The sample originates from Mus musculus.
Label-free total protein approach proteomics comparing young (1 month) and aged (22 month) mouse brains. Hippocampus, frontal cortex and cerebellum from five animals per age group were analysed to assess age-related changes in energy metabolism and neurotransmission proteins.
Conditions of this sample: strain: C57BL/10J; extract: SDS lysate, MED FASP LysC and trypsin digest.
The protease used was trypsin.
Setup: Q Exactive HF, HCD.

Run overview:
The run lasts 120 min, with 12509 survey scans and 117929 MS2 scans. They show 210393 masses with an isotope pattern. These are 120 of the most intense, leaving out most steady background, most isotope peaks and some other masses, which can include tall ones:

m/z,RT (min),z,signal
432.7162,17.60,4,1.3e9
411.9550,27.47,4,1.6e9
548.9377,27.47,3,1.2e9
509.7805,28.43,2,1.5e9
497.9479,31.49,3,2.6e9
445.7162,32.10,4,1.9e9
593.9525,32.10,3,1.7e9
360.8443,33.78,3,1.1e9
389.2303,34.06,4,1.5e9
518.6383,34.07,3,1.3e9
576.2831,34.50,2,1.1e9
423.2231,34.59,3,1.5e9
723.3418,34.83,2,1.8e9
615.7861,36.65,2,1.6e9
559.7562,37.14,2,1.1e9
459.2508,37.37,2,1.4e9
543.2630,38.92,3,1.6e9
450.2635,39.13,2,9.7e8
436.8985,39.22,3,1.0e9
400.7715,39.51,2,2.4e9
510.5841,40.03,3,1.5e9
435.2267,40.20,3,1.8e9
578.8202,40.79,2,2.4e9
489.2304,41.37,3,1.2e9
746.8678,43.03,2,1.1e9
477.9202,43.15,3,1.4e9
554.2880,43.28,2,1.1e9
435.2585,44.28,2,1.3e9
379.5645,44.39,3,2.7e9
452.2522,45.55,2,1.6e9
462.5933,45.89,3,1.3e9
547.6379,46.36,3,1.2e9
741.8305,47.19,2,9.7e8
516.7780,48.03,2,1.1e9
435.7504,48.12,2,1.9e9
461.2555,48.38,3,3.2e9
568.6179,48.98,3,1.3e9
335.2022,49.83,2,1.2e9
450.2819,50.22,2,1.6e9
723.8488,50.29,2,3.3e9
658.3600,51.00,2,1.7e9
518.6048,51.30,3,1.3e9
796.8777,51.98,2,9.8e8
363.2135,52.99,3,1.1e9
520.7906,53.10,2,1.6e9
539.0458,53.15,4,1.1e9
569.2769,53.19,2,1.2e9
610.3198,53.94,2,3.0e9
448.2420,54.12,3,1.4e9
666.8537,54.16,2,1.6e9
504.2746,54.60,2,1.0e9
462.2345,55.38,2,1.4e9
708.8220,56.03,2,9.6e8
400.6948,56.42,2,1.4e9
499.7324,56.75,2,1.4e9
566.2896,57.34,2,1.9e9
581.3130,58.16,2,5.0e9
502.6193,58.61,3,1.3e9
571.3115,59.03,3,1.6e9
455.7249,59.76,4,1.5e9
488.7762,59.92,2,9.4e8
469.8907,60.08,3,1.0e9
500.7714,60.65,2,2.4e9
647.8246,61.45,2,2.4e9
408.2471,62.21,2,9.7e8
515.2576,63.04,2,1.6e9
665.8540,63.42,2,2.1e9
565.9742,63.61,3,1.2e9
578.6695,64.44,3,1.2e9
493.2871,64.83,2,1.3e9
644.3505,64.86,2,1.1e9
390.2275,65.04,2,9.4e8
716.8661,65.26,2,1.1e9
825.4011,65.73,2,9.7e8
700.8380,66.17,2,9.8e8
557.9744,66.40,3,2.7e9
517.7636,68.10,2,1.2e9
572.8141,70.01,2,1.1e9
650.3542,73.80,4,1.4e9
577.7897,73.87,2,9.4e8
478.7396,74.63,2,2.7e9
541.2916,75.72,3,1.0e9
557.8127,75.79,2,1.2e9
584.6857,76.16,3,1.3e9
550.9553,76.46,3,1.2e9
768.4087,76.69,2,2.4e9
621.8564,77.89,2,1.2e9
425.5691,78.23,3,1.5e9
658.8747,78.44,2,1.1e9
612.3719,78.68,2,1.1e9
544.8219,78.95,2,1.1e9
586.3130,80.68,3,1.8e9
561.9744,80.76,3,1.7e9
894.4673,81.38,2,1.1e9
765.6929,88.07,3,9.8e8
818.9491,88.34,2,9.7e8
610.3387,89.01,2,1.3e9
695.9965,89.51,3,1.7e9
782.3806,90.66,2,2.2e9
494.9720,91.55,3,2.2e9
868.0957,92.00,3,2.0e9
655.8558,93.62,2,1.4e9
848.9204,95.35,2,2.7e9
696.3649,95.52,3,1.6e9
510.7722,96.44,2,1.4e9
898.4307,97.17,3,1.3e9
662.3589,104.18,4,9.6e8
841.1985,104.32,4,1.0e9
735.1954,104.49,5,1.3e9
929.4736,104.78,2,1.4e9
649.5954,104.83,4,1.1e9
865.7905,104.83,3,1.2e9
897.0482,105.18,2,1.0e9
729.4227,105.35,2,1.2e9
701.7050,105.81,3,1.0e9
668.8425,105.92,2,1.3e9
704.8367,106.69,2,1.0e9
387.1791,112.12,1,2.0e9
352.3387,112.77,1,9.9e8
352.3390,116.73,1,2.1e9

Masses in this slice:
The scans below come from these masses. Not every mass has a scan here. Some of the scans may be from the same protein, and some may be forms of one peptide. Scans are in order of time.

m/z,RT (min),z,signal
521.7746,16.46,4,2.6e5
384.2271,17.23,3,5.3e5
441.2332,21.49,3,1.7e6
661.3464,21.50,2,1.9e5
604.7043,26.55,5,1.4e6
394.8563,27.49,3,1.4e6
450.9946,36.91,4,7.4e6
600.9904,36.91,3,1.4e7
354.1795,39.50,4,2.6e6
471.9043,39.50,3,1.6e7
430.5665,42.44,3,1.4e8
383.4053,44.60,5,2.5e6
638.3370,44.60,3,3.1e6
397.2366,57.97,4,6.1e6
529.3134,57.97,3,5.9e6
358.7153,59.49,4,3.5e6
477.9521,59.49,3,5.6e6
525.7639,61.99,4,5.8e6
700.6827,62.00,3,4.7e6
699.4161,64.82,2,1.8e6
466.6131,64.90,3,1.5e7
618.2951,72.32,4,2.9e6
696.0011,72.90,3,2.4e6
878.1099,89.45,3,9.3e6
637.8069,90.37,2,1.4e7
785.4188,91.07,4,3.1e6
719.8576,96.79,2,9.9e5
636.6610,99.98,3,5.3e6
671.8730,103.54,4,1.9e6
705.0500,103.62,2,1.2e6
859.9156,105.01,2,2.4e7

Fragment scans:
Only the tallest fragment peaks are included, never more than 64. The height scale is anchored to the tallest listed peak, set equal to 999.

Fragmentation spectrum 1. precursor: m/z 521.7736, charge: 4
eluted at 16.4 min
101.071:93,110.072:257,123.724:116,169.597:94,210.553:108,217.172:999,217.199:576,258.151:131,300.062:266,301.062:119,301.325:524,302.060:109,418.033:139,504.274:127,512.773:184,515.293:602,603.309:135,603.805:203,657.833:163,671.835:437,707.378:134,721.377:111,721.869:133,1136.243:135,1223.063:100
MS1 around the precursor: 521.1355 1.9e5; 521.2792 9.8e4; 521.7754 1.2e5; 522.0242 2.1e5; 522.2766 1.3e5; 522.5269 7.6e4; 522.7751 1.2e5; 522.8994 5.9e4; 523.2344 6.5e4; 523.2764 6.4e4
Putative IDs:
* QATSTRRSYPGHVQPATAR 0.60
Protein: Protein Hook homolog 3 (Hook3, Q8BUK6), if the peptide is right
Assigned peaks: 515.29: y5, 258.15: y5(2+), 603.31: b11(2+), 671.84: b12(2+), 721.38: b13(2+), 101.07: a1, 110.07: imm H

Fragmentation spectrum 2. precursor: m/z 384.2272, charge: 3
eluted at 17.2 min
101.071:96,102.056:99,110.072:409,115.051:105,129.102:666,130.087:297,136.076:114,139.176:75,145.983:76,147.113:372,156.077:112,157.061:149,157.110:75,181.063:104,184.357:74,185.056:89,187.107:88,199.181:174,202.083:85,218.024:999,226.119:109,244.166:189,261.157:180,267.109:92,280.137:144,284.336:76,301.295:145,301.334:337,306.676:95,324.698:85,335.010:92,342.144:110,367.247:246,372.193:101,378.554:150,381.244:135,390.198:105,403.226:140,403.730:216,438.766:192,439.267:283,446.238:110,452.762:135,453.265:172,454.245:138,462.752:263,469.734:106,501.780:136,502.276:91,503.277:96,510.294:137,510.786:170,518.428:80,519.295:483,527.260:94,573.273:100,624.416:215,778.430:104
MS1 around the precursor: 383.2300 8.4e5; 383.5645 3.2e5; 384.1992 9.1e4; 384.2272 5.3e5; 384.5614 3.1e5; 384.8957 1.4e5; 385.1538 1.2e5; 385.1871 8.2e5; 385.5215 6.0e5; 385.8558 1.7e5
Putative IDs:
* LIRLQHENK 0.99
Protein: Protein Hook homolog 3 (Hook3, Q8BUK6)
Assigned peaks: 147.11: y1, 261.16: y2, 390.20: y3, 527.26: y4, 462.75: y7(2+), 519.30: y8(2+), 624.42: b5, 381.24: b6(2+), 129.10: y1-H2O, 130.09: y1-NH3, 372.19: y3-H2O, 454.25: y7-NH3(2+), 510.29: y8-H2O(2+), 510.79: y8-NH3(2+), 199.18: a2, 378.55: precursor-NH3(3+), 101.07: imm Q, 102.06: imm E, 110.07: imm H

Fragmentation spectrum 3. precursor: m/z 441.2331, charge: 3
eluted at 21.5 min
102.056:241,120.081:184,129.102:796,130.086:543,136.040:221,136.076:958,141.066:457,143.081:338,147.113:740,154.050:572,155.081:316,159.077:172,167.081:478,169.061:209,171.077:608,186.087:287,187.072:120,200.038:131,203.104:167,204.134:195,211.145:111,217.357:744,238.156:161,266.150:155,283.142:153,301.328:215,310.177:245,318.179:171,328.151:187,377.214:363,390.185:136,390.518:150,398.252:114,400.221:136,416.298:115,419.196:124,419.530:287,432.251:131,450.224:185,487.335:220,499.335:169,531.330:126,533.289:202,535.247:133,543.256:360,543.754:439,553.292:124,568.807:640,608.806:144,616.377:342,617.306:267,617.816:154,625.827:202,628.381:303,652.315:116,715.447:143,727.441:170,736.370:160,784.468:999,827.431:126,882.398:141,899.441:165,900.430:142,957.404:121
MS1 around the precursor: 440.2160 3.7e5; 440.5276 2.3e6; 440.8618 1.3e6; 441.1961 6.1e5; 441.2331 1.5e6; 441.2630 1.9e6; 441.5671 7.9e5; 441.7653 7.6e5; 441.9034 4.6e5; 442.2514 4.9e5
Putative IDs:
* ANAARGQLETYK 0.90
Protein: Protein Hook homolog 3 (Hook3, Q8BUK6)
Assigned peaks: 147.11: y1, 310.18: y2, 533.29: y9(2+), 568.81: y10(2+), 625.83: y11(2+), 186.09: b2, 129.10: y1-H2O, 130.09: y1-NH3, 169.06: b2-NH3, 652.32: b7-NH3, 102.06: imm E, 136.08: imm Y

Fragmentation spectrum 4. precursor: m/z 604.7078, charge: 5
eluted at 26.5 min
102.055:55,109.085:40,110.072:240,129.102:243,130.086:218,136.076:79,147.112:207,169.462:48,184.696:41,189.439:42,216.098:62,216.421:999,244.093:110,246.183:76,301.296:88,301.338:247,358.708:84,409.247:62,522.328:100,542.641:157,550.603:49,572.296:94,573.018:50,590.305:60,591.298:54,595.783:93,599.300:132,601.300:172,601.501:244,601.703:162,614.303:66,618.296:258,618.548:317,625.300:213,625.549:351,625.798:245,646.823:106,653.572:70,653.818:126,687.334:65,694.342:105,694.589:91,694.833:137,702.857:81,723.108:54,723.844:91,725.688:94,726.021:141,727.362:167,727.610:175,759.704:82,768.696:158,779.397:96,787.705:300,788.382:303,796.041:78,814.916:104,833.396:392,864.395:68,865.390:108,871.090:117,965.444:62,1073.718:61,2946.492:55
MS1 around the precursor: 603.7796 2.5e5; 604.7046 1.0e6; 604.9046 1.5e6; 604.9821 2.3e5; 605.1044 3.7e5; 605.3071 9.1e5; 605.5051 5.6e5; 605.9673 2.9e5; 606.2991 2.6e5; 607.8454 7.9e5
Putative IDs: no confident match

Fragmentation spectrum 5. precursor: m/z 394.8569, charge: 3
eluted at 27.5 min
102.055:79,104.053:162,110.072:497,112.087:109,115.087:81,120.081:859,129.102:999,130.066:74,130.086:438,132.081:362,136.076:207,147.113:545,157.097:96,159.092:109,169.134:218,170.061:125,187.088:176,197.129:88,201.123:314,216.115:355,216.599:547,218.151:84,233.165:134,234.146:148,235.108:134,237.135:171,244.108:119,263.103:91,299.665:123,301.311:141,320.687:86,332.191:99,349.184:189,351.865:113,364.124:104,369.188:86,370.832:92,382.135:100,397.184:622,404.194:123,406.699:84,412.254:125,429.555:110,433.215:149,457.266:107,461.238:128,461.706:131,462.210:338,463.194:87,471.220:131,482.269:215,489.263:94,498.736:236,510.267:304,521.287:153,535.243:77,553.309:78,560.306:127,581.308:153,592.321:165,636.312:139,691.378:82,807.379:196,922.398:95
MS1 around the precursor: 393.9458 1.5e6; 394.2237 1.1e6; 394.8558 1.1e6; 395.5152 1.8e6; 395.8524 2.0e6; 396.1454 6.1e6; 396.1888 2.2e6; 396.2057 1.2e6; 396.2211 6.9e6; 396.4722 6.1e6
Putative IDs:
* IFDGNDSMRK 0.99
Protein: Diacylglycerol kinase theta (Dgkq, Q6P5E8)
Assigned peaks: 147.11: y1, 521.29: y4, 636.31: y5, 807.38: y7, 404.19: y7(2+), 922.40: y8, 461.71: y8(2+), 535.24: y9(2+), 129.10: y1-H2O, 130.09: y1-NH3, 233.17: a2, 104.05: imm M, 112.09: imm R-NH3, 120.08: imm F

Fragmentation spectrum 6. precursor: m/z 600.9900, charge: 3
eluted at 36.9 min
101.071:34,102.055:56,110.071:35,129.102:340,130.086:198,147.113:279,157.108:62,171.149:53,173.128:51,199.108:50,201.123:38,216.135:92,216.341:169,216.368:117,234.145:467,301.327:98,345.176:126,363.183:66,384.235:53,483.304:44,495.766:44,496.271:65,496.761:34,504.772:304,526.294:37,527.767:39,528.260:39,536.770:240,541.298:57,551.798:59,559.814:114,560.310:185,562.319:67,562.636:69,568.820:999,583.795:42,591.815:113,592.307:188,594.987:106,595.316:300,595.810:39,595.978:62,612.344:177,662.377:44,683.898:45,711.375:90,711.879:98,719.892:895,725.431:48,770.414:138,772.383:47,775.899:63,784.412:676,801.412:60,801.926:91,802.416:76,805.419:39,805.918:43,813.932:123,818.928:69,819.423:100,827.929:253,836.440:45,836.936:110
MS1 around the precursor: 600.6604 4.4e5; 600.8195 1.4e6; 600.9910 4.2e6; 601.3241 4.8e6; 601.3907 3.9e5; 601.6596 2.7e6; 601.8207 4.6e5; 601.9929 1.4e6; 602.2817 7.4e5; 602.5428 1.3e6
Putative IDs:
* RQVVELQNRLSDESK 0.99
Protein: Protein Hook homolog 3 (Hook3, Q8BUK6)
Assigned peaks: 147.11: y1, 234.15: y2, 363.18: y3, 595.32: y10(2+), 384.24: b3, 483.30: b4, 612.34: b5, 725.43: b6, 562.32: b9(2+), 662.38: b11(2+), 719.89: b12(2+), 784.41: b13(2+), 827.93: b14(2+), 129.10: y1-H2O, 130.09: y1-NH3, 216.14: y2-H2O, 345.18: y3-H2O, 813.93: y14-H2O(2+), 711.38: b12-NH3(2+), 775.90: b13-NH3(2+), 818.93: b14-H2O(2+), 819.42: b14-NH3(2+), 594.99: precursor-H2O(3+), 173.13: int LS-CO, 201.12: int LS, 101.07: imm Q, 102.06: imm E, 711.88: b12-NH3(2+) iso1

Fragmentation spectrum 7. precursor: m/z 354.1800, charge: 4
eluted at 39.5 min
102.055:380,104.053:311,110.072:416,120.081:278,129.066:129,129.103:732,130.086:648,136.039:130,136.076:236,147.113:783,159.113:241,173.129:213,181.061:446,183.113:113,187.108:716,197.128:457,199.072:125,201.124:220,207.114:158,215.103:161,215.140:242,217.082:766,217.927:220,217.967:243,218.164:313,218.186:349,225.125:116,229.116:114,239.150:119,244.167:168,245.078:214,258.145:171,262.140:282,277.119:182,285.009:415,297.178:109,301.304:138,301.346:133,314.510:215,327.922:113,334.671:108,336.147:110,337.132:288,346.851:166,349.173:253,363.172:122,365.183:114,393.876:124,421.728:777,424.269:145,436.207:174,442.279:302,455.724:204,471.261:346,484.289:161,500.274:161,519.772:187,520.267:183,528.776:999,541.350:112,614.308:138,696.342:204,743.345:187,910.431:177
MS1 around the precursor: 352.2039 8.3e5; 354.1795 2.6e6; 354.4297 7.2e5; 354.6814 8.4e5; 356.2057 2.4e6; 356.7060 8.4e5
Putative IDs:
* DEIDVLRHSSDK 0.99
Protein: Protein Hook homolog 3 (Hook3, Q8BUK6)
Assigned peaks: 147.11: y1, 262.14: y2, 349.17: y3, 436.21: y4, 365.18: y6(2+), 421.73: y7(2+), 471.26: y8(2+), 314.51: y8(3+), 528.78: y9(2+), 245.08: b2, 129.10: y1-H2O, 130.09: y1-NH3, 519.77: y9-H2O(2+), 520.27: y9-NH3(2+), 217.08: a2, 484.29: int DVLR, 102.06: imm E, 110.07: imm H

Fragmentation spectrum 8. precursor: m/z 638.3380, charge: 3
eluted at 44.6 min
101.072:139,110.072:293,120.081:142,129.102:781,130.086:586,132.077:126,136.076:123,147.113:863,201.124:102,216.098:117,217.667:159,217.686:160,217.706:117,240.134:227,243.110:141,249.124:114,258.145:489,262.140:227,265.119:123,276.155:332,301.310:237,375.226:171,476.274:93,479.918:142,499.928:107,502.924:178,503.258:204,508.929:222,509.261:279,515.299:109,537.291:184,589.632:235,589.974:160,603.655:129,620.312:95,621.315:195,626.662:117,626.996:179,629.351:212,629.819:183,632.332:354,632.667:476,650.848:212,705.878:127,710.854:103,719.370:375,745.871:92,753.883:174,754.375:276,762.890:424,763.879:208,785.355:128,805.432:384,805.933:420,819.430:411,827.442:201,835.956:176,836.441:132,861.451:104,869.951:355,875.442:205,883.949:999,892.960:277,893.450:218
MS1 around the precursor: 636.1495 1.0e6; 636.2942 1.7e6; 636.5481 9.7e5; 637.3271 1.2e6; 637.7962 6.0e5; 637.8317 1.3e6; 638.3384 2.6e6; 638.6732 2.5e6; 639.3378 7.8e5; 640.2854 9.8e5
Putative IDs:
* NQLQERDRLFHSLEK 0.99
Protein: Protein Hook homolog 3 (Hook3, Q8BUK6)
Assigned peaks: 147.11: y1, 276.16: y2, 476.27: y4, 515.30: y8(2+), 835.96: y13(2+), 243.11: b2, 650.85: b10(2+), 719.37: b11(2+), 762.89: b12(2+), 819.43: b13(2+), 883.95: b14(2+), 129.10: y1-H2O, 130.09: y1-NH3, 258.15: y2-H2O, 827.44: y13-NH3(2+), 710.85: b11-NH3(2+), 753.88: b12-H2O(2+), 754.38: b12-NH3(2+), 875.44: b14-NH3(2+), 632.33: precursor-H2O(3+), 632.67: precursor-NH3(3+), 201.12: int SL, 101.07: imm Q, 110.07: imm H, 120.08: imm F

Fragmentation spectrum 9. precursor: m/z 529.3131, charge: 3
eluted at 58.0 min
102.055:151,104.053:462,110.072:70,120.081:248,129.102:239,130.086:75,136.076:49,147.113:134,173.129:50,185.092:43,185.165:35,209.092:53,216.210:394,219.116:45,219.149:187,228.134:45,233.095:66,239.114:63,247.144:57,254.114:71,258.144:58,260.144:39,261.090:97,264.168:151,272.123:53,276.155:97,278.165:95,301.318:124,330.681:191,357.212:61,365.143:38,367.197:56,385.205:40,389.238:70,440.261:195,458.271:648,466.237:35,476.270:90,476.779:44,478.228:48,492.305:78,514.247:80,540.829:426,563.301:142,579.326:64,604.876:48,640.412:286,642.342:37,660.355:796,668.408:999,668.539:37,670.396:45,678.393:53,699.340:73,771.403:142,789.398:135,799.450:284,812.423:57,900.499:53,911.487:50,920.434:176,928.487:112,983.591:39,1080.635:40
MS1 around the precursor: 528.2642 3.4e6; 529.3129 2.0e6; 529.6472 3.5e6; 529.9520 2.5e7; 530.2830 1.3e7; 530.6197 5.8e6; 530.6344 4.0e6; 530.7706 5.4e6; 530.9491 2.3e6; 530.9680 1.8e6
Putative IDs:
* FVMKPPQVVRVGTK 0.90
Protein: Eukaryotic translation initiation factor 2 subunit 2 (Eif2s2, Q99L45)
Assigned peaks: 147.11: y1, 983.59: y9, 492.31: y9(2+), 1080.64: y10, 540.83: y10(2+), 604.88: y11(2+), 670.40: y12(2+), 247.14: b2, 129.10: y1-H2O, 130.09: y1-NH3, 219.15: a2, 258.14: int VGT, 104.05: imm M, 120.08: imm F

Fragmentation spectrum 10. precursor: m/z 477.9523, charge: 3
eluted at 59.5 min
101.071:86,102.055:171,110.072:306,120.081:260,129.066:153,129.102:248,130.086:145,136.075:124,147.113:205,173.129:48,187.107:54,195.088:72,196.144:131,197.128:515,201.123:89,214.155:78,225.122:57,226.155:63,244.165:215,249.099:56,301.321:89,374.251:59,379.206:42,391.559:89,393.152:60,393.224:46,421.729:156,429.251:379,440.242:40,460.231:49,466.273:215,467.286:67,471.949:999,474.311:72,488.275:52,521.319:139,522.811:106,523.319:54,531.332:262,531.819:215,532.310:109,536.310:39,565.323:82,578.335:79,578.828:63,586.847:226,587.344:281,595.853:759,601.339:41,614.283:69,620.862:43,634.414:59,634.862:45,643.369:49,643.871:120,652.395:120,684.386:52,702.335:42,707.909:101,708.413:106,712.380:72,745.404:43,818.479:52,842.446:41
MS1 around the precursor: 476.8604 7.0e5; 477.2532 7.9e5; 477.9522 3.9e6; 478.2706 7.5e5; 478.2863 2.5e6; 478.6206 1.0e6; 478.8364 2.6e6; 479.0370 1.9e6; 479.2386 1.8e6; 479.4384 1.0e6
Putative IDs:
* QIENVLRRYIK 0.99
Protein: Eukaryotic translation initiation factor 2 subunit 2 (Eif2s2, Q99L45)
Assigned peaks: 147.11: y1, 474.31: y7(2+), 531.33: y8(2+), 595.85: y9(2+), 652.40: y10(2+), 643.37: b10(2+), 129.10: y1-H2O, 130.09: y1-NH3, 586.85: y9-H2O(2+), 587.34: y9-NH3(2+), 225.12: b2-NH3, 634.86: b10-NH3(2+), 101.07: a1, 214.16: a2, 471.95: precursor-H2O(3+), 102.06: imm E, 136.08: imm Y

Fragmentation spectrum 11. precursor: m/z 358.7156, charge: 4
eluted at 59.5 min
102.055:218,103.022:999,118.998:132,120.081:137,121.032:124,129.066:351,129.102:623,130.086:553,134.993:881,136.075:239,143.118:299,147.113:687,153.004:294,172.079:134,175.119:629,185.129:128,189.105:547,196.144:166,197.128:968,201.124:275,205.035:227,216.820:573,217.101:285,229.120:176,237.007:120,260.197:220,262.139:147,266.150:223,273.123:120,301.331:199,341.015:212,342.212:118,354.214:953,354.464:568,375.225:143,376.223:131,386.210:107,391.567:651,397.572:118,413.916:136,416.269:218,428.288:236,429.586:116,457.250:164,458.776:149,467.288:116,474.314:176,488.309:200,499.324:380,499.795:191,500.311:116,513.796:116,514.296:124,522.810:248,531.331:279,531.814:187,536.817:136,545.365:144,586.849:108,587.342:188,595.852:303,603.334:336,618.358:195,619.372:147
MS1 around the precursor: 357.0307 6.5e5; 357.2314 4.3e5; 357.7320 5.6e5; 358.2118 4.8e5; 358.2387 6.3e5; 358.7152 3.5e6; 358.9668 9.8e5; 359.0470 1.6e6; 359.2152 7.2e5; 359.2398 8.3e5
Same neutral mass as scan 10, in a different charge state and at about the same time. Recurring here: that scan's y1, y7(2+), y8(2+) and y9(2+).
Putative IDs:
* QIENVLRRYIK 0.99
Protein: Eukaryotic translation initiation factor 2 subunit 2 (Eif2s2, Q99L45)
Assigned peaks: 147.11: y1, 260.20: y2, 474.31: y7(2+), 531.33: y8(2+), 595.85: y9(2+), 397.57: y9(3+), 129.10: y1-H2O, 130.09: y1-NH3, 416.27: y6-NH3(2+), 522.81: y8-NH3(2+), 586.85: y9-H2O(2+), 587.34: y9-NH3(2+), 354.21: precursor-H2O(4+), 354.46: precursor-NH3(4+), 102.06: imm E, 136.08: imm Y

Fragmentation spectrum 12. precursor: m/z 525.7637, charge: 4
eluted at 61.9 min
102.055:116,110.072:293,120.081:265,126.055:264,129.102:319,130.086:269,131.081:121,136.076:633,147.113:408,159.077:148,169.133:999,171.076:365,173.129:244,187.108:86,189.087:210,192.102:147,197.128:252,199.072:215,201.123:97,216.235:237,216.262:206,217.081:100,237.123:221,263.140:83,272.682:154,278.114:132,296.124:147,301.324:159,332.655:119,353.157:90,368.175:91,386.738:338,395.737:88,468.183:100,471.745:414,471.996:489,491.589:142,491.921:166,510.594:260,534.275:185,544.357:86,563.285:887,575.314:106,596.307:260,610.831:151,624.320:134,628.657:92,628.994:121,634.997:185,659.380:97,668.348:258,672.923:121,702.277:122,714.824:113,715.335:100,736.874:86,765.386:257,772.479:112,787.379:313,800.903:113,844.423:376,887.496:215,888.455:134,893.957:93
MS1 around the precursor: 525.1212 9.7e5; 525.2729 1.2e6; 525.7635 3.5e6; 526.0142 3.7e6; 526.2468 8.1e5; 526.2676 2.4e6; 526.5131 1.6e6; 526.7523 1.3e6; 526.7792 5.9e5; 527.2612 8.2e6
Putative IDs:
* ESPVSAGHDAYVDLDRQLK 0.99
Protein: Protein Hook homolog 3 (Hook3, Q8BUK6)
Assigned peaks: 147.11: y1, 544.36: y4, 272.68: y4(2+), 659.38: y5, 386.74: y6(2+), 887.50: y7, 575.31: y9(2+), 610.83: y10(2+), 668.35: y11(2+), 736.87: y12(2+), 491.59: y12(3+), 765.39: y13(2+), 510.59: y13(3+), 800.90: y14(2+), 534.28: y14(3+), 844.42: y15(2+), 563.29: y15(3+), 893.96: y16(2+), 596.31: y16(3+), 628.66: y17(3+), 471.75: y17(4+), 217.08: b2, 129.10: y1-H2O, 130.09: y1-NH3, 199.07: b2-H2O, 296.12: b3-H2O, 102.06: a1, 189.09: a2, 131.08: int SA-CO, 159.08: int SA, 169.13: int PV-CO, 187.11: int VS, 197.13: int PV, 263.14: int YV, 353.16: int SAGH, 110.07: imm H, 136.08: imm Y, 472.00: y17(4+) iso1, 491.92: y12(3+) iso1, 628.99: y17(3+) iso1

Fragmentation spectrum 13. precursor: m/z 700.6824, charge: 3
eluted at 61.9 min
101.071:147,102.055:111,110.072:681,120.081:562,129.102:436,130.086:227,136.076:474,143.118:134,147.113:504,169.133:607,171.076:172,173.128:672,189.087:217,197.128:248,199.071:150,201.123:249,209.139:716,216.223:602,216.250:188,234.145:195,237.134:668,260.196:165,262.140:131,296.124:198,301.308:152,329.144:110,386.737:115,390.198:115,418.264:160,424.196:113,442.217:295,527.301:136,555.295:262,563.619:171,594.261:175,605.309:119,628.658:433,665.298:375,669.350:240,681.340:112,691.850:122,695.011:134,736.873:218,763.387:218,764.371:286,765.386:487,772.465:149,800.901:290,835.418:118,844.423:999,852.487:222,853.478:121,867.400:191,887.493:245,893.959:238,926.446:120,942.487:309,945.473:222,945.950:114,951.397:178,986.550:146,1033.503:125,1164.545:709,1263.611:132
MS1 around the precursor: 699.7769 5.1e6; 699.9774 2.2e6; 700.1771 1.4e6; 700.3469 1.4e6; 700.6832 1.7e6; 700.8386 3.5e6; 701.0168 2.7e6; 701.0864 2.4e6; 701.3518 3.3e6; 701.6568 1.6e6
Same neutral mass as scan 12, at another charge and at about the same time. The peaks in common include that scan's y6(2+), y7, y12(2+), y13(2+), y14(2+), y15(2+), y16(2+) and y17(3+).
Putative IDs:
* ESPVSAGHDAYVDLDRQLK 0.99
Protein: Protein Hook homolog 3 (Hook3, Q8BUK6)
Assigned peaks: 147.11: y1, 260.20: y2, 772.47: y6, 386.74: y6(2+), 887.49: y7, 986.55: y8, 736.87: y12(2+), 765.39: y13(2+), 800.90: y14(2+), 844.42: y15(2+), 893.96: y16(2+), 942.49: y17(2+), 628.66: y17(3+), 129.10: y1-H2O, 130.09: y1-NH3, 835.42: y15-H2O(2+), 199.07: b2-H2O, 296.12: b3-H2O, 102.06: a1, 189.09: a2, 695.01: precursor-NH3(3+), 101.07: imm Q, 110.07: imm H, 136.08: imm Y
Looks chimeric with: HVMDVVDEELSK [z=2] - 234.15: y2, 237.13: b2, 605.31: y5, 681.34: b6, 1033.50: y9, 1164.55: y10, 1263.61: y11

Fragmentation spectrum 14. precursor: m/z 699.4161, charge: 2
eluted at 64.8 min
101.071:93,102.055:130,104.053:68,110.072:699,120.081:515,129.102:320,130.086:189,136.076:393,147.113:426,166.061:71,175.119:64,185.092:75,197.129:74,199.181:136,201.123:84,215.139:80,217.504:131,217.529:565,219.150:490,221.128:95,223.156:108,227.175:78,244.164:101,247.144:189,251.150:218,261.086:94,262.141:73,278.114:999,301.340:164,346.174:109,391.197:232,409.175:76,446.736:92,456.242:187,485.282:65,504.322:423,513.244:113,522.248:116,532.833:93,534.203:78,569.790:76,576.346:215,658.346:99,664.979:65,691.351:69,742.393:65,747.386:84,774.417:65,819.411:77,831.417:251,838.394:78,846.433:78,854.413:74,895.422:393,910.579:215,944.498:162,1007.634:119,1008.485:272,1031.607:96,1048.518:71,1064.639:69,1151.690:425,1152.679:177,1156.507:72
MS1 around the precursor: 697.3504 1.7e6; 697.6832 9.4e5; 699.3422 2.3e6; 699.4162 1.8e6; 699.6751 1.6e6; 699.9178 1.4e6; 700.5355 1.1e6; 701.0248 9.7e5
Putative IDs:
* FVSGPPQVIRGLK 0.90
Protein: Ethylmalonyl-CoA decarboxylase (Echdc1, Q9D9V3)
Assigned peaks: 147.11: y1, 910.58: y8, 1007.63: y9, 504.32: y9(2+), 532.83: y10(2+), 1151.69: y11, 576.35: y11(2+), 247.14: b2, 391.20: b4, 129.10: y1-H2O, 130.09: y1-NH3, 219.15: a2, 101.07: imm Q, 120.08: imm F

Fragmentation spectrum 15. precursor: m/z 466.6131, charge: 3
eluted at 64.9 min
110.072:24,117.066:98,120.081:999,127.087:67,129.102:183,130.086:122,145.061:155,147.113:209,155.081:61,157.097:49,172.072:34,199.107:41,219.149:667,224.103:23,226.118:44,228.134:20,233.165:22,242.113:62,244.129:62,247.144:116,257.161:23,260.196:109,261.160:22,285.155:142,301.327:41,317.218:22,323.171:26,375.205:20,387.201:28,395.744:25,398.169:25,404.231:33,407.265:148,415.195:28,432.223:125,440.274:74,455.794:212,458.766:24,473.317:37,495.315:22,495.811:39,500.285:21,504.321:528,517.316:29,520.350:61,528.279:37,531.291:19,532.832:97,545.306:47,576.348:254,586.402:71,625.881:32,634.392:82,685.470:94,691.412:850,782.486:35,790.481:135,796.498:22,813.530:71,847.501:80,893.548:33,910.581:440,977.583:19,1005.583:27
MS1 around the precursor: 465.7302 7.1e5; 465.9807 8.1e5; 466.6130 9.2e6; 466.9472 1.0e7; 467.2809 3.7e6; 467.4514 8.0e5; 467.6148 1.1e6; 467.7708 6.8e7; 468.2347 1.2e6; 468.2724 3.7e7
Same neutral mass as scan 14, at another charge and at about the same time. Shared peaks include scan 14's b2, y1, y8, y9(2+), y10(2+) and y11(2+).
Putative IDs:
* FVSGPPQVIRGLK 0.99
Protein: Ethylmalonyl-CoA decarboxylase (Echdc1, Q9D9V3)
Assigned peaks: 147.11: y1, 260.20: y2, 317.22: y3, 473.32: y4, 586.40: y5, 685.47: y6, 813.53: y7, 407.27: y7(2+), 910.58: y8, 455.79: y8(2+), 504.32: y9(2+), 532.83: y10(2+), 576.35: y11(2+), 625.88: y12(2+), 247.14: b2, 129.10: y1-H2O, 130.09: y1-NH3, 796.50: y7-NH3, 893.55: y8-NH3, 495.81: y9-NH3(2+), 219.15: a2, 117.07: int SG-CO, 127.09: int GP-CO, 145.06: int SG, 155.08: int GP, 224.10: int SGP-H2O, 226.12: int PQ, 228.13: int QV, 242.11: int SGP, 244.13: int VSG, 323.17: int PPQ, 120.08: imm F

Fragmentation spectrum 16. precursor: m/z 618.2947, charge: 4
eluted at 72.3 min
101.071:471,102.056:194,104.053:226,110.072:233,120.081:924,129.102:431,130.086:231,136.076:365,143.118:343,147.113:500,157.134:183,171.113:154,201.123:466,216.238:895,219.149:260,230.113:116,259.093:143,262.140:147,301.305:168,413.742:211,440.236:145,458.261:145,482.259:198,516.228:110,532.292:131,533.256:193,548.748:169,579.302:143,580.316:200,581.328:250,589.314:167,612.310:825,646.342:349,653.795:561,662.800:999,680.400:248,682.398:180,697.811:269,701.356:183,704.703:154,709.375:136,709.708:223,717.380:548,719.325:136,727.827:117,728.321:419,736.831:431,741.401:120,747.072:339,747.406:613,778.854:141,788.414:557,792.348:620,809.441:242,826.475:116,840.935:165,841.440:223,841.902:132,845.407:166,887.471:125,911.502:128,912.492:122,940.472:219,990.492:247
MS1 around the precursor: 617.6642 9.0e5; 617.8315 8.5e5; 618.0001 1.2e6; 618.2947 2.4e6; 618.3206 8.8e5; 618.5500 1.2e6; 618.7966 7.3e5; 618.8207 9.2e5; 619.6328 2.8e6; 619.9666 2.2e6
Putative IDs:
* EEIAQRCHELDMQVAALQEEK 0.90
Protein: Protein Hook homolog 3 (Hook3, Q8BUK6)
Assigned peaks: 147.11: y1, 533.26: y4, 646.34: y5, 717.38: y6, 788.41: y7, 259.09: b2, 548.75: b9(2+), 662.80: b11(2+), 728.32: b12(2+), 792.35: b13(2+), 129.10: y1-H2O, 130.09: y1-NH3, 516.23: y4-NH3, 653.80: b11-H2O(2+), 102.06: a1, 101.07: imm Q, 104.05: imm M, 110.07: imm H

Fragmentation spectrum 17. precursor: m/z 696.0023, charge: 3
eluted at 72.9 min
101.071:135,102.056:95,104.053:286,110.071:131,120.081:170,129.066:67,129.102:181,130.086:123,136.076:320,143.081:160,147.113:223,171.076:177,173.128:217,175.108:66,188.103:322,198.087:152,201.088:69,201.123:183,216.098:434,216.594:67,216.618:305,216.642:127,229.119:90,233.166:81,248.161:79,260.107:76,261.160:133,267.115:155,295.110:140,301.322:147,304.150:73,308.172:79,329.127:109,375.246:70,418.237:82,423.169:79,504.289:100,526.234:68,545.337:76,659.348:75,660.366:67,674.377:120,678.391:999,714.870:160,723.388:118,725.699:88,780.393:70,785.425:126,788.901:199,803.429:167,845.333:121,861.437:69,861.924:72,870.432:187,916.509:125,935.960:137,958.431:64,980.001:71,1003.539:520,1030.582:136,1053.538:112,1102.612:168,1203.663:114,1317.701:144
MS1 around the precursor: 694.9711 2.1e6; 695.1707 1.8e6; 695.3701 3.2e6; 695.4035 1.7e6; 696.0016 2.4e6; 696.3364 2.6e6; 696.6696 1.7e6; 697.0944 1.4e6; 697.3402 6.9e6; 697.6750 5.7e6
Putative IDs:
* NTMYMQNTVSLEEELRK 0.99
Protein: Protein Hook homolog 3 (Hook3, Q8BUK6)
Assigned peaks: 147.11: y1, 545.34: y4, 674.38: y5, 803.43: y6, 916.51: y7, 1003.54: y8, 1102.61: y9, 1203.66: y10, 1317.70: y11, 659.35: y11(2+), 723.39: y12(2+), 788.90: y13(2+), 870.43: y14(2+), 935.96: y15(2+), 216.10: b2, 129.10: y1-H2O, 130.09: y1-NH3, 785.43: y6-H2O, 714.87: y12-NH3(2+), 780.39: y13-NH3(2+), 861.44: y14-H2O(2+), 861.92: y14-NH3(2+), 198.09: b2-H2O, 329.13: b3-H2O, 188.10: a2, 173.13: int TV-CO, 201.12: int TV, 260.11: int MQ, 267.12: int MY-CO, 295.11: int MY, 423.17: int YMQ, 101.07: imm Q, 102.06: imm E, 104.05: imm M, 136.08: imm Y

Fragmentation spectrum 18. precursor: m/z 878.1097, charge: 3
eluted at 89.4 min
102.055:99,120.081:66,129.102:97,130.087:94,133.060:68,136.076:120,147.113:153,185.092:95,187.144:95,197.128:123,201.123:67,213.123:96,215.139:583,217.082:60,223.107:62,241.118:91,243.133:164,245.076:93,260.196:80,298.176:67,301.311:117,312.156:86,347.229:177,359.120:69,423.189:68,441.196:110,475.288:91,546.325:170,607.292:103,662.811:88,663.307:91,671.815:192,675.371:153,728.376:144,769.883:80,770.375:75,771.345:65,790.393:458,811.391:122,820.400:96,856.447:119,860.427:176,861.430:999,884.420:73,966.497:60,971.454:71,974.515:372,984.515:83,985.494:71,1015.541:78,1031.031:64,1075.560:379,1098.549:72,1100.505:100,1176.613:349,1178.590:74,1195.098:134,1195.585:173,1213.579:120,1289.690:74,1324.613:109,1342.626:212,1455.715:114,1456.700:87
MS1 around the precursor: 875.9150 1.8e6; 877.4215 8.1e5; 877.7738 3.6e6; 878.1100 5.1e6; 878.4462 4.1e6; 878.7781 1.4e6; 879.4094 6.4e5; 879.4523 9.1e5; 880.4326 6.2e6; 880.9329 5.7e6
Putative IDs:
* EISELRQQNDELTTLADEAQSLK selected as M+1 0.99
Protein: Protein Hook homolog 3 (Hook3, Q8BUK6)
Assigned peaks: 147.11: y1, 260.20: y2, 347.23: y3, 475.29: y4, 546.33: y5, 675.37: y6, 790.39: y7, 861.43: y8, 974.52: y9, 1075.56: y10, 1176.61: y11, 1289.69: y12, 1195.10: y21(2+), 243.13: b2, 856.45: b7, 984.52: b8, 1098.55: b9, 1213.58: b10, 607.29: b10(2+), 1342.63: b11, 671.82: b11(2+), 1455.72: b12, 129.10: y1-H2O, 130.09: y1-NH3, 312.16: b3-H2O, 441.20: b4-H2O, 966.50: b8-H2O, 1195.59: b10-H2O, 1324.61: b11-H2O, 662.81: b11-H2O(2+), 663.31: b11-NH3(2+), 769.88: b13-H2O(2+), 770.38: b13-NH3(2+), 820.40: b14-H2O(2+), 102.06: a1, 215.14: a2, 201.12: int IS, 217.08: int SE, 245.08: int DE, 359.12: int NDE

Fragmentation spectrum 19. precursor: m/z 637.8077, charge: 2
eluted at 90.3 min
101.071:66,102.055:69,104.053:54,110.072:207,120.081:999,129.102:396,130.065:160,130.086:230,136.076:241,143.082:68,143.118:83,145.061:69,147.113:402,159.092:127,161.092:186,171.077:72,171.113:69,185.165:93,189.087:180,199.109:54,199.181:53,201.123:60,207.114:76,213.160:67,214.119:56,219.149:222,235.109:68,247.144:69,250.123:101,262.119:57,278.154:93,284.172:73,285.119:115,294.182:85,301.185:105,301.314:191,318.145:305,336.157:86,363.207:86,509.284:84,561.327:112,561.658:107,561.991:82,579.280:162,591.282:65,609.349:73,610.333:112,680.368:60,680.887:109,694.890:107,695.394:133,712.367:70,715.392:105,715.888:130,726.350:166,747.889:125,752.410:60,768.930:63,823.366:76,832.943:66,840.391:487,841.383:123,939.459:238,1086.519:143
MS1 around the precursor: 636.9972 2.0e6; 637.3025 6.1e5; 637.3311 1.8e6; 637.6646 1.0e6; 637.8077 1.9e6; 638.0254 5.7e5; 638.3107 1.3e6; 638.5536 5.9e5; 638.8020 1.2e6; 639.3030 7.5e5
Putative IDs:
* TSFVNFTDICK 0.99
Protein: Eukaryotic translation initiation factor 2 subunit 2 (Eif2s2, Q99L45)
Assigned peaks: 147.11: y1, 250.12: y2, 363.21: y3, 579.28: y5, 726.35: y6, 840.39: y7, 939.46: y8, 1086.52: y9, 189.09: b2, 336.16: b3, 129.10: y1-H2O, 130.09: y1-NH3, 823.37: y7-NH3, 171.08: b2-H2O, 318.15: b3-H2O, 161.09: a2, 207.11: int SF-CO, 214.12: int VN, 219.15: int FV-CO, 235.11: int SF, 247.14: int FV, 262.12: int NF, 120.08: imm F

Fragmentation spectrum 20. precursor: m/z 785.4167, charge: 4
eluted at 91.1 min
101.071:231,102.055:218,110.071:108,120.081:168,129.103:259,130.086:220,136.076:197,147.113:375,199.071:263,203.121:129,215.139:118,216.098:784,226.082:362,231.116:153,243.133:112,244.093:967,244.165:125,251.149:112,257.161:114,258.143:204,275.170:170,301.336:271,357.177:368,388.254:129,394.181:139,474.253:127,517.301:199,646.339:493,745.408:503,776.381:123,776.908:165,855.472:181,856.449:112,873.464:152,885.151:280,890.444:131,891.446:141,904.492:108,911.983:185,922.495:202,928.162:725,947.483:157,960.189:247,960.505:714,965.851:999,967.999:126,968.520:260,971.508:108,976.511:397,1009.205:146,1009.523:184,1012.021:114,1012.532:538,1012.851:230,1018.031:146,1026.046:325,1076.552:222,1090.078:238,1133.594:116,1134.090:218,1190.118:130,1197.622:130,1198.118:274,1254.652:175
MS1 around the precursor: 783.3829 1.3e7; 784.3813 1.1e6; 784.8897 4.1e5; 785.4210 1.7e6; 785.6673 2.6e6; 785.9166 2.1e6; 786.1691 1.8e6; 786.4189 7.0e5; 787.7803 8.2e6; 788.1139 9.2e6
Putative IDs:
* NELETENRLVNQRLLEVQSQVEELQK 0.99
Protein: Protein Hook homolog 3 (Hook3, Q8BUK6)
Assigned peaks: 147.11: y1, 275.17: y2, 388.25: y3, 517.30: y4, 646.34: y5, 745.41: y6, 873.46: y7, 960.51: y8, 885.15: y22(3+), 928.16: y23(3+), 965.85: y24(3+), 244.09: b2, 357.18: b3, 911.98: b15(2+), 976.51: b16(2+), 1026.05: b17(2+), 1090.08: b18(2+), 1133.59: b19(2+), 1197.62: b20(2+), 129.10: y1-H2O, 130.09: y1-NH3, 257.16: y2-H2O, 258.14: y2-NH3, 856.45: y7-NH3, 226.08: b2-H2O, 968.00: b16-NH3(2+), 216.10: a2, 215.14: int EL-CO, 243.13: int EL, 101.07: imm Q, 102.06: imm E, 1134.09: b19(2+) iso1, 1198.12: b20(2+) iso1

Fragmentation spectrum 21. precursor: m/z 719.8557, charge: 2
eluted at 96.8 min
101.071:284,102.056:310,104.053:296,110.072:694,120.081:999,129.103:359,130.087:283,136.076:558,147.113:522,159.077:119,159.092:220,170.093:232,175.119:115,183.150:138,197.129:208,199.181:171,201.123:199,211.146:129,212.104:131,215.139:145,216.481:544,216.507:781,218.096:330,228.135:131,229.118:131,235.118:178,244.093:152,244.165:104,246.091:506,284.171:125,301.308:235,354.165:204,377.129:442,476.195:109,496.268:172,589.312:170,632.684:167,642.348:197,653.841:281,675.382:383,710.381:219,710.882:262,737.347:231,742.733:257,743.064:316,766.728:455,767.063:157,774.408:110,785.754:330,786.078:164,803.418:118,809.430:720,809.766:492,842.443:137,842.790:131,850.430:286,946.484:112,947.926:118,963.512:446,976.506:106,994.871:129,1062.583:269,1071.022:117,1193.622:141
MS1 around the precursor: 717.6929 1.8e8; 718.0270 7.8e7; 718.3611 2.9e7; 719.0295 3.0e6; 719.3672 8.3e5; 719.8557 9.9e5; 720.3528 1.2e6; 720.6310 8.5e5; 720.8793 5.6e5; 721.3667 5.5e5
Putative IDs:
* NMMVLIENEAFK 0.99
Protein: Ankyrin repeat- and BTB/POZ domain-containing protein 3 (Abtb3, Q6GQW0)
Assigned peaks: 147.11: y1, 737.35: y6, 850.43: y7, 963.51: y8, 1062.58: y9, 1193.62: y10, 246.09: b2, 377.13: b3, 476.20: b4, 129.10: y1-H2O, 130.09: y1-NH3, 946.48: y8-NH3, 218.10: a2, 102.06: imm E, 104.05: imm M, 120.08: imm F

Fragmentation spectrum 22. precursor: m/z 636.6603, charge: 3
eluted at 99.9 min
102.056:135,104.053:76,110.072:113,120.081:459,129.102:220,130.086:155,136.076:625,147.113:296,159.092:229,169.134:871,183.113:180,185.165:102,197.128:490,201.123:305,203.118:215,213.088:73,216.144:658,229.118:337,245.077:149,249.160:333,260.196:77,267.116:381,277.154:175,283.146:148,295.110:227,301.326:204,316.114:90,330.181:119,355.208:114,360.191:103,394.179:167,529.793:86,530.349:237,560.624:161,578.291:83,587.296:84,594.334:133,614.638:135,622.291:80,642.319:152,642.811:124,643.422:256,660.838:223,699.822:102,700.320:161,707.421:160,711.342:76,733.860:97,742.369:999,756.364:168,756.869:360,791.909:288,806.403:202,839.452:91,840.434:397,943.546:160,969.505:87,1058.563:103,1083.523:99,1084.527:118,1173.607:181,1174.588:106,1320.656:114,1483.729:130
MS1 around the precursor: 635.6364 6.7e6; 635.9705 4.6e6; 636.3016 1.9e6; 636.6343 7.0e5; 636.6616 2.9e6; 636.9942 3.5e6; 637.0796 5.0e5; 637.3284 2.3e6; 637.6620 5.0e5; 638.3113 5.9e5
Putative IDs:
* IDPVYFDDNWLNRIK 0.99
Protein: Protein Hook homolog 3 (Hook3, Q8BUK6)
Assigned peaks: 147.11: y1, 260.20: y2, 530.35: y4, 643.42: y5, 943.55: y7, 1058.56: y8, 529.79: y8(2+), 1173.61: y9, 587.30: y9(2+), 1320.66: y10, 660.84: y10(2+), 1483.73: y11, 742.37: y11(2+), 791.91: y12(2+), 840.43: y13(2+), 560.62: y13(3+), 229.12: b2, 129.10: y1-H2O, 130.09: y1-NH3, 578.29: y9-H2O(2+), 733.86: y11-NH3(2+), 201.12: a2, 169.13: int PV-CO, 197.13: int PV, 213.09: int DP, 360.19: int PVY, 120.08: imm F, 136.08: imm Y, 159.09: imm W
Looks chimeric with: M[Oxidation]FVLDEADEMLSRGFK [z=3] - 295.11: b2, 394.18: b3, 594.33: y5, 622.29: b5, 707.42: y6

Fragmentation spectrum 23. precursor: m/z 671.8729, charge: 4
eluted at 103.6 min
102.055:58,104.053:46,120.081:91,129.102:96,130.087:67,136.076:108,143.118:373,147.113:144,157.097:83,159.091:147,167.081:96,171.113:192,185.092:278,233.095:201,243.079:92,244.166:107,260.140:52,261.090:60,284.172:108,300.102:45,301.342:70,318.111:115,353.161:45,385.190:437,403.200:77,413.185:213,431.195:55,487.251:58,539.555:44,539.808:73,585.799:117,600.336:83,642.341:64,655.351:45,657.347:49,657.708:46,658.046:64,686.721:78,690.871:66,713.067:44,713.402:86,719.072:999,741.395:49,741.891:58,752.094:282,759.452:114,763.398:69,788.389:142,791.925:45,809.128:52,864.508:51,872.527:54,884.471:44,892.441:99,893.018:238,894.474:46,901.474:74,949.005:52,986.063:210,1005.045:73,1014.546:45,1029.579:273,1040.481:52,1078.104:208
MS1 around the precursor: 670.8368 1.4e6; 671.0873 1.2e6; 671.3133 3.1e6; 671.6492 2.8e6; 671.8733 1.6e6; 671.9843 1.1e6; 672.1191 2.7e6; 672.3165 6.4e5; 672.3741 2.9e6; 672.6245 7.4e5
Putative IDs:
* EMGIVPSWGGTSRLVEIIGSRQALK 0.90
Protein: Ethylmalonyl-CoA decarboxylase (Echdc1, Q9D9V3)
Assigned peaks: 147.11: y1, 759.45: y7, 872.53: y8, 864.51: y16(2+), 893.02: y17(2+), 986.06: y18(2+), 657.71: y18(3+), 1029.58: y19(2+), 686.72: y19(3+), 1078.10: y20(2+), 719.07: y20(3+), 752.09: y21(3+), 261.09: b2, 318.11: b3, 431.20: b4, 129.10: y1-H2O, 130.09: y1-NH3, 243.08: b2-H2O, 300.10: b3-H2O, 413.19: b4-H2O, 102.06: a1, 233.10: a2, 403.20: a4, 157.10: int PS-CO, 167.08: int PS-H2O, 185.09: int PS, 104.05: imm M, 159.09: imm W, 658.05: y18(3+) iso1
Looks chimeric with: GITWGEDTLM[Oxidation]EYLENPK [z=3] - 171.11: b2, 244.17: y2, 487.25: y4, 600.34: y5, 763.40: y6, 892.44: y7

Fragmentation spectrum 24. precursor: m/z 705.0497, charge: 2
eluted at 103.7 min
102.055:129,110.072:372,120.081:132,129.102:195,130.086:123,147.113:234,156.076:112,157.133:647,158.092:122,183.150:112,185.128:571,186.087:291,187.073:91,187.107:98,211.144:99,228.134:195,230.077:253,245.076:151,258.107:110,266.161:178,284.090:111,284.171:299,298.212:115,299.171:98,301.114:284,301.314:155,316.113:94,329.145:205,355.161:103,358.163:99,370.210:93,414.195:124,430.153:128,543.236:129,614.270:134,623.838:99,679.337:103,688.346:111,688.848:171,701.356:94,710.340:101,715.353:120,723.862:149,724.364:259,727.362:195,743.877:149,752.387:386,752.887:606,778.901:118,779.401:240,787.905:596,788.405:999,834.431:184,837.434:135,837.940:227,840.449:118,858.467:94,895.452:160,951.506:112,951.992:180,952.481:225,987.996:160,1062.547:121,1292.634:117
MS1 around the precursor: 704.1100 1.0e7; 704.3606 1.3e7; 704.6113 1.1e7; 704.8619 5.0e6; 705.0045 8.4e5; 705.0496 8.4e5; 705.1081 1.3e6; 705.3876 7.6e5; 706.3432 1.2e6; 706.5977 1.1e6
Putative IDs: no confident match

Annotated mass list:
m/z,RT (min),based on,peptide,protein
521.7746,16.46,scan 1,QATSTRRSYPGHVQPATAR (uncertain),"Hook3, if the peptide is right"
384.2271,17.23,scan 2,LIRLQHENK,Hook3
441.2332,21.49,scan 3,ANAARGQLETYK,Hook3
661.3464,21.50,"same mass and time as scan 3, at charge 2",ANAARGQLETYK,Hook3
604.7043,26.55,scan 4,unknown,-
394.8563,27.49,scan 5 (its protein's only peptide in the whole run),IFDGNDSMRK,Dgkq (rests on one peptide)
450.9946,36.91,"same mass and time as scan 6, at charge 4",RQVVELQNRLSDESK,Hook3
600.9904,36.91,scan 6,RQVVELQNRLSDESK,Hook3
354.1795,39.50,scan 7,DEIDVLRHSSDK,Hook3
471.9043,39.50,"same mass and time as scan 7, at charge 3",DEIDVLRHSSDK,Hook3
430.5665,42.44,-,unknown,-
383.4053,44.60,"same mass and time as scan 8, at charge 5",NQLQERDRLFHSLEK,Hook3
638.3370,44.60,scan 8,NQLQERDRLFHSLEK,Hook3
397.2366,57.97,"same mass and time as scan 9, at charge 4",FVMKPPQVVRVGTK,Eif2s2
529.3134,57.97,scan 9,FVMKPPQVVRVGTK,Eif2s2
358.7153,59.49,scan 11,QIENVLRRYIK,Eif2s2
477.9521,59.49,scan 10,QIENVLRRYIK,Eif2s2
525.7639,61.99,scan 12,ESPVSAGHDAYVDLDRQLK,Hook3
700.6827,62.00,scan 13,ESPVSAGHDAYVDLDRQLK,Hook3
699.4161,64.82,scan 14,FVSGPPQVIRGLK,Echdc1
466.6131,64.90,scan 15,FVSGPPQVIRGLK,Echdc1
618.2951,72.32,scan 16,EEIAQRCHELDMQVAALQEEK,Hook3
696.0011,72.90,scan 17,NTMYMQNTVSLEEELRK,Hook3
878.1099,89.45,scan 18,EISELRQQNDELTTLADEAQSLK selected as M+1,Hook3
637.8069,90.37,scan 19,TSFVNFTDICK,Eif2s2
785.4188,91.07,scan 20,NELETENRLVNQRLLEVQSQVEELQK,Hook3
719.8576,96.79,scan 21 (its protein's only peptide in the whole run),NMMVLIENEAFK,Abtb3 (rests on one peptide)
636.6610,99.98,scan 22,IDPVYFDDNWLNRIK,Hook3
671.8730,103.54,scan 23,EMGIVPSWGGTSRLVEIIGSRQALK,Echdc1
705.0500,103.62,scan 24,unknown,-
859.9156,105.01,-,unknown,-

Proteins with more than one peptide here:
- Scans 2, 3, 6, 7, 8, 12, 13, 16, 17, 18, 20 and 22: 11 peptides of Protein Hook homolog 3 (Hook3, Q8BUK6). These scans cover residues 48-62, 161-179, 193-213, 278-312, 344-387, 467-475, 504-529 and 635-649 of its 718 residues. Scan 1 may belong here too.
- Scans 9, 10, 11 and 19: 3 peptides of Eukaryotic translation initiation factor 2 subunit 2 (Eif2s2, Q99L45). These scans cover residues 200-213, 215-225 and 264-274 of its 331 residues.
- Scans 14, 15 and 23: 2 peptides of Ethylmalonyl-CoA decarboxylase (Echdc1, Q9D9V3). These scans cover residues 201-225 and 267-279 of its 322 residues.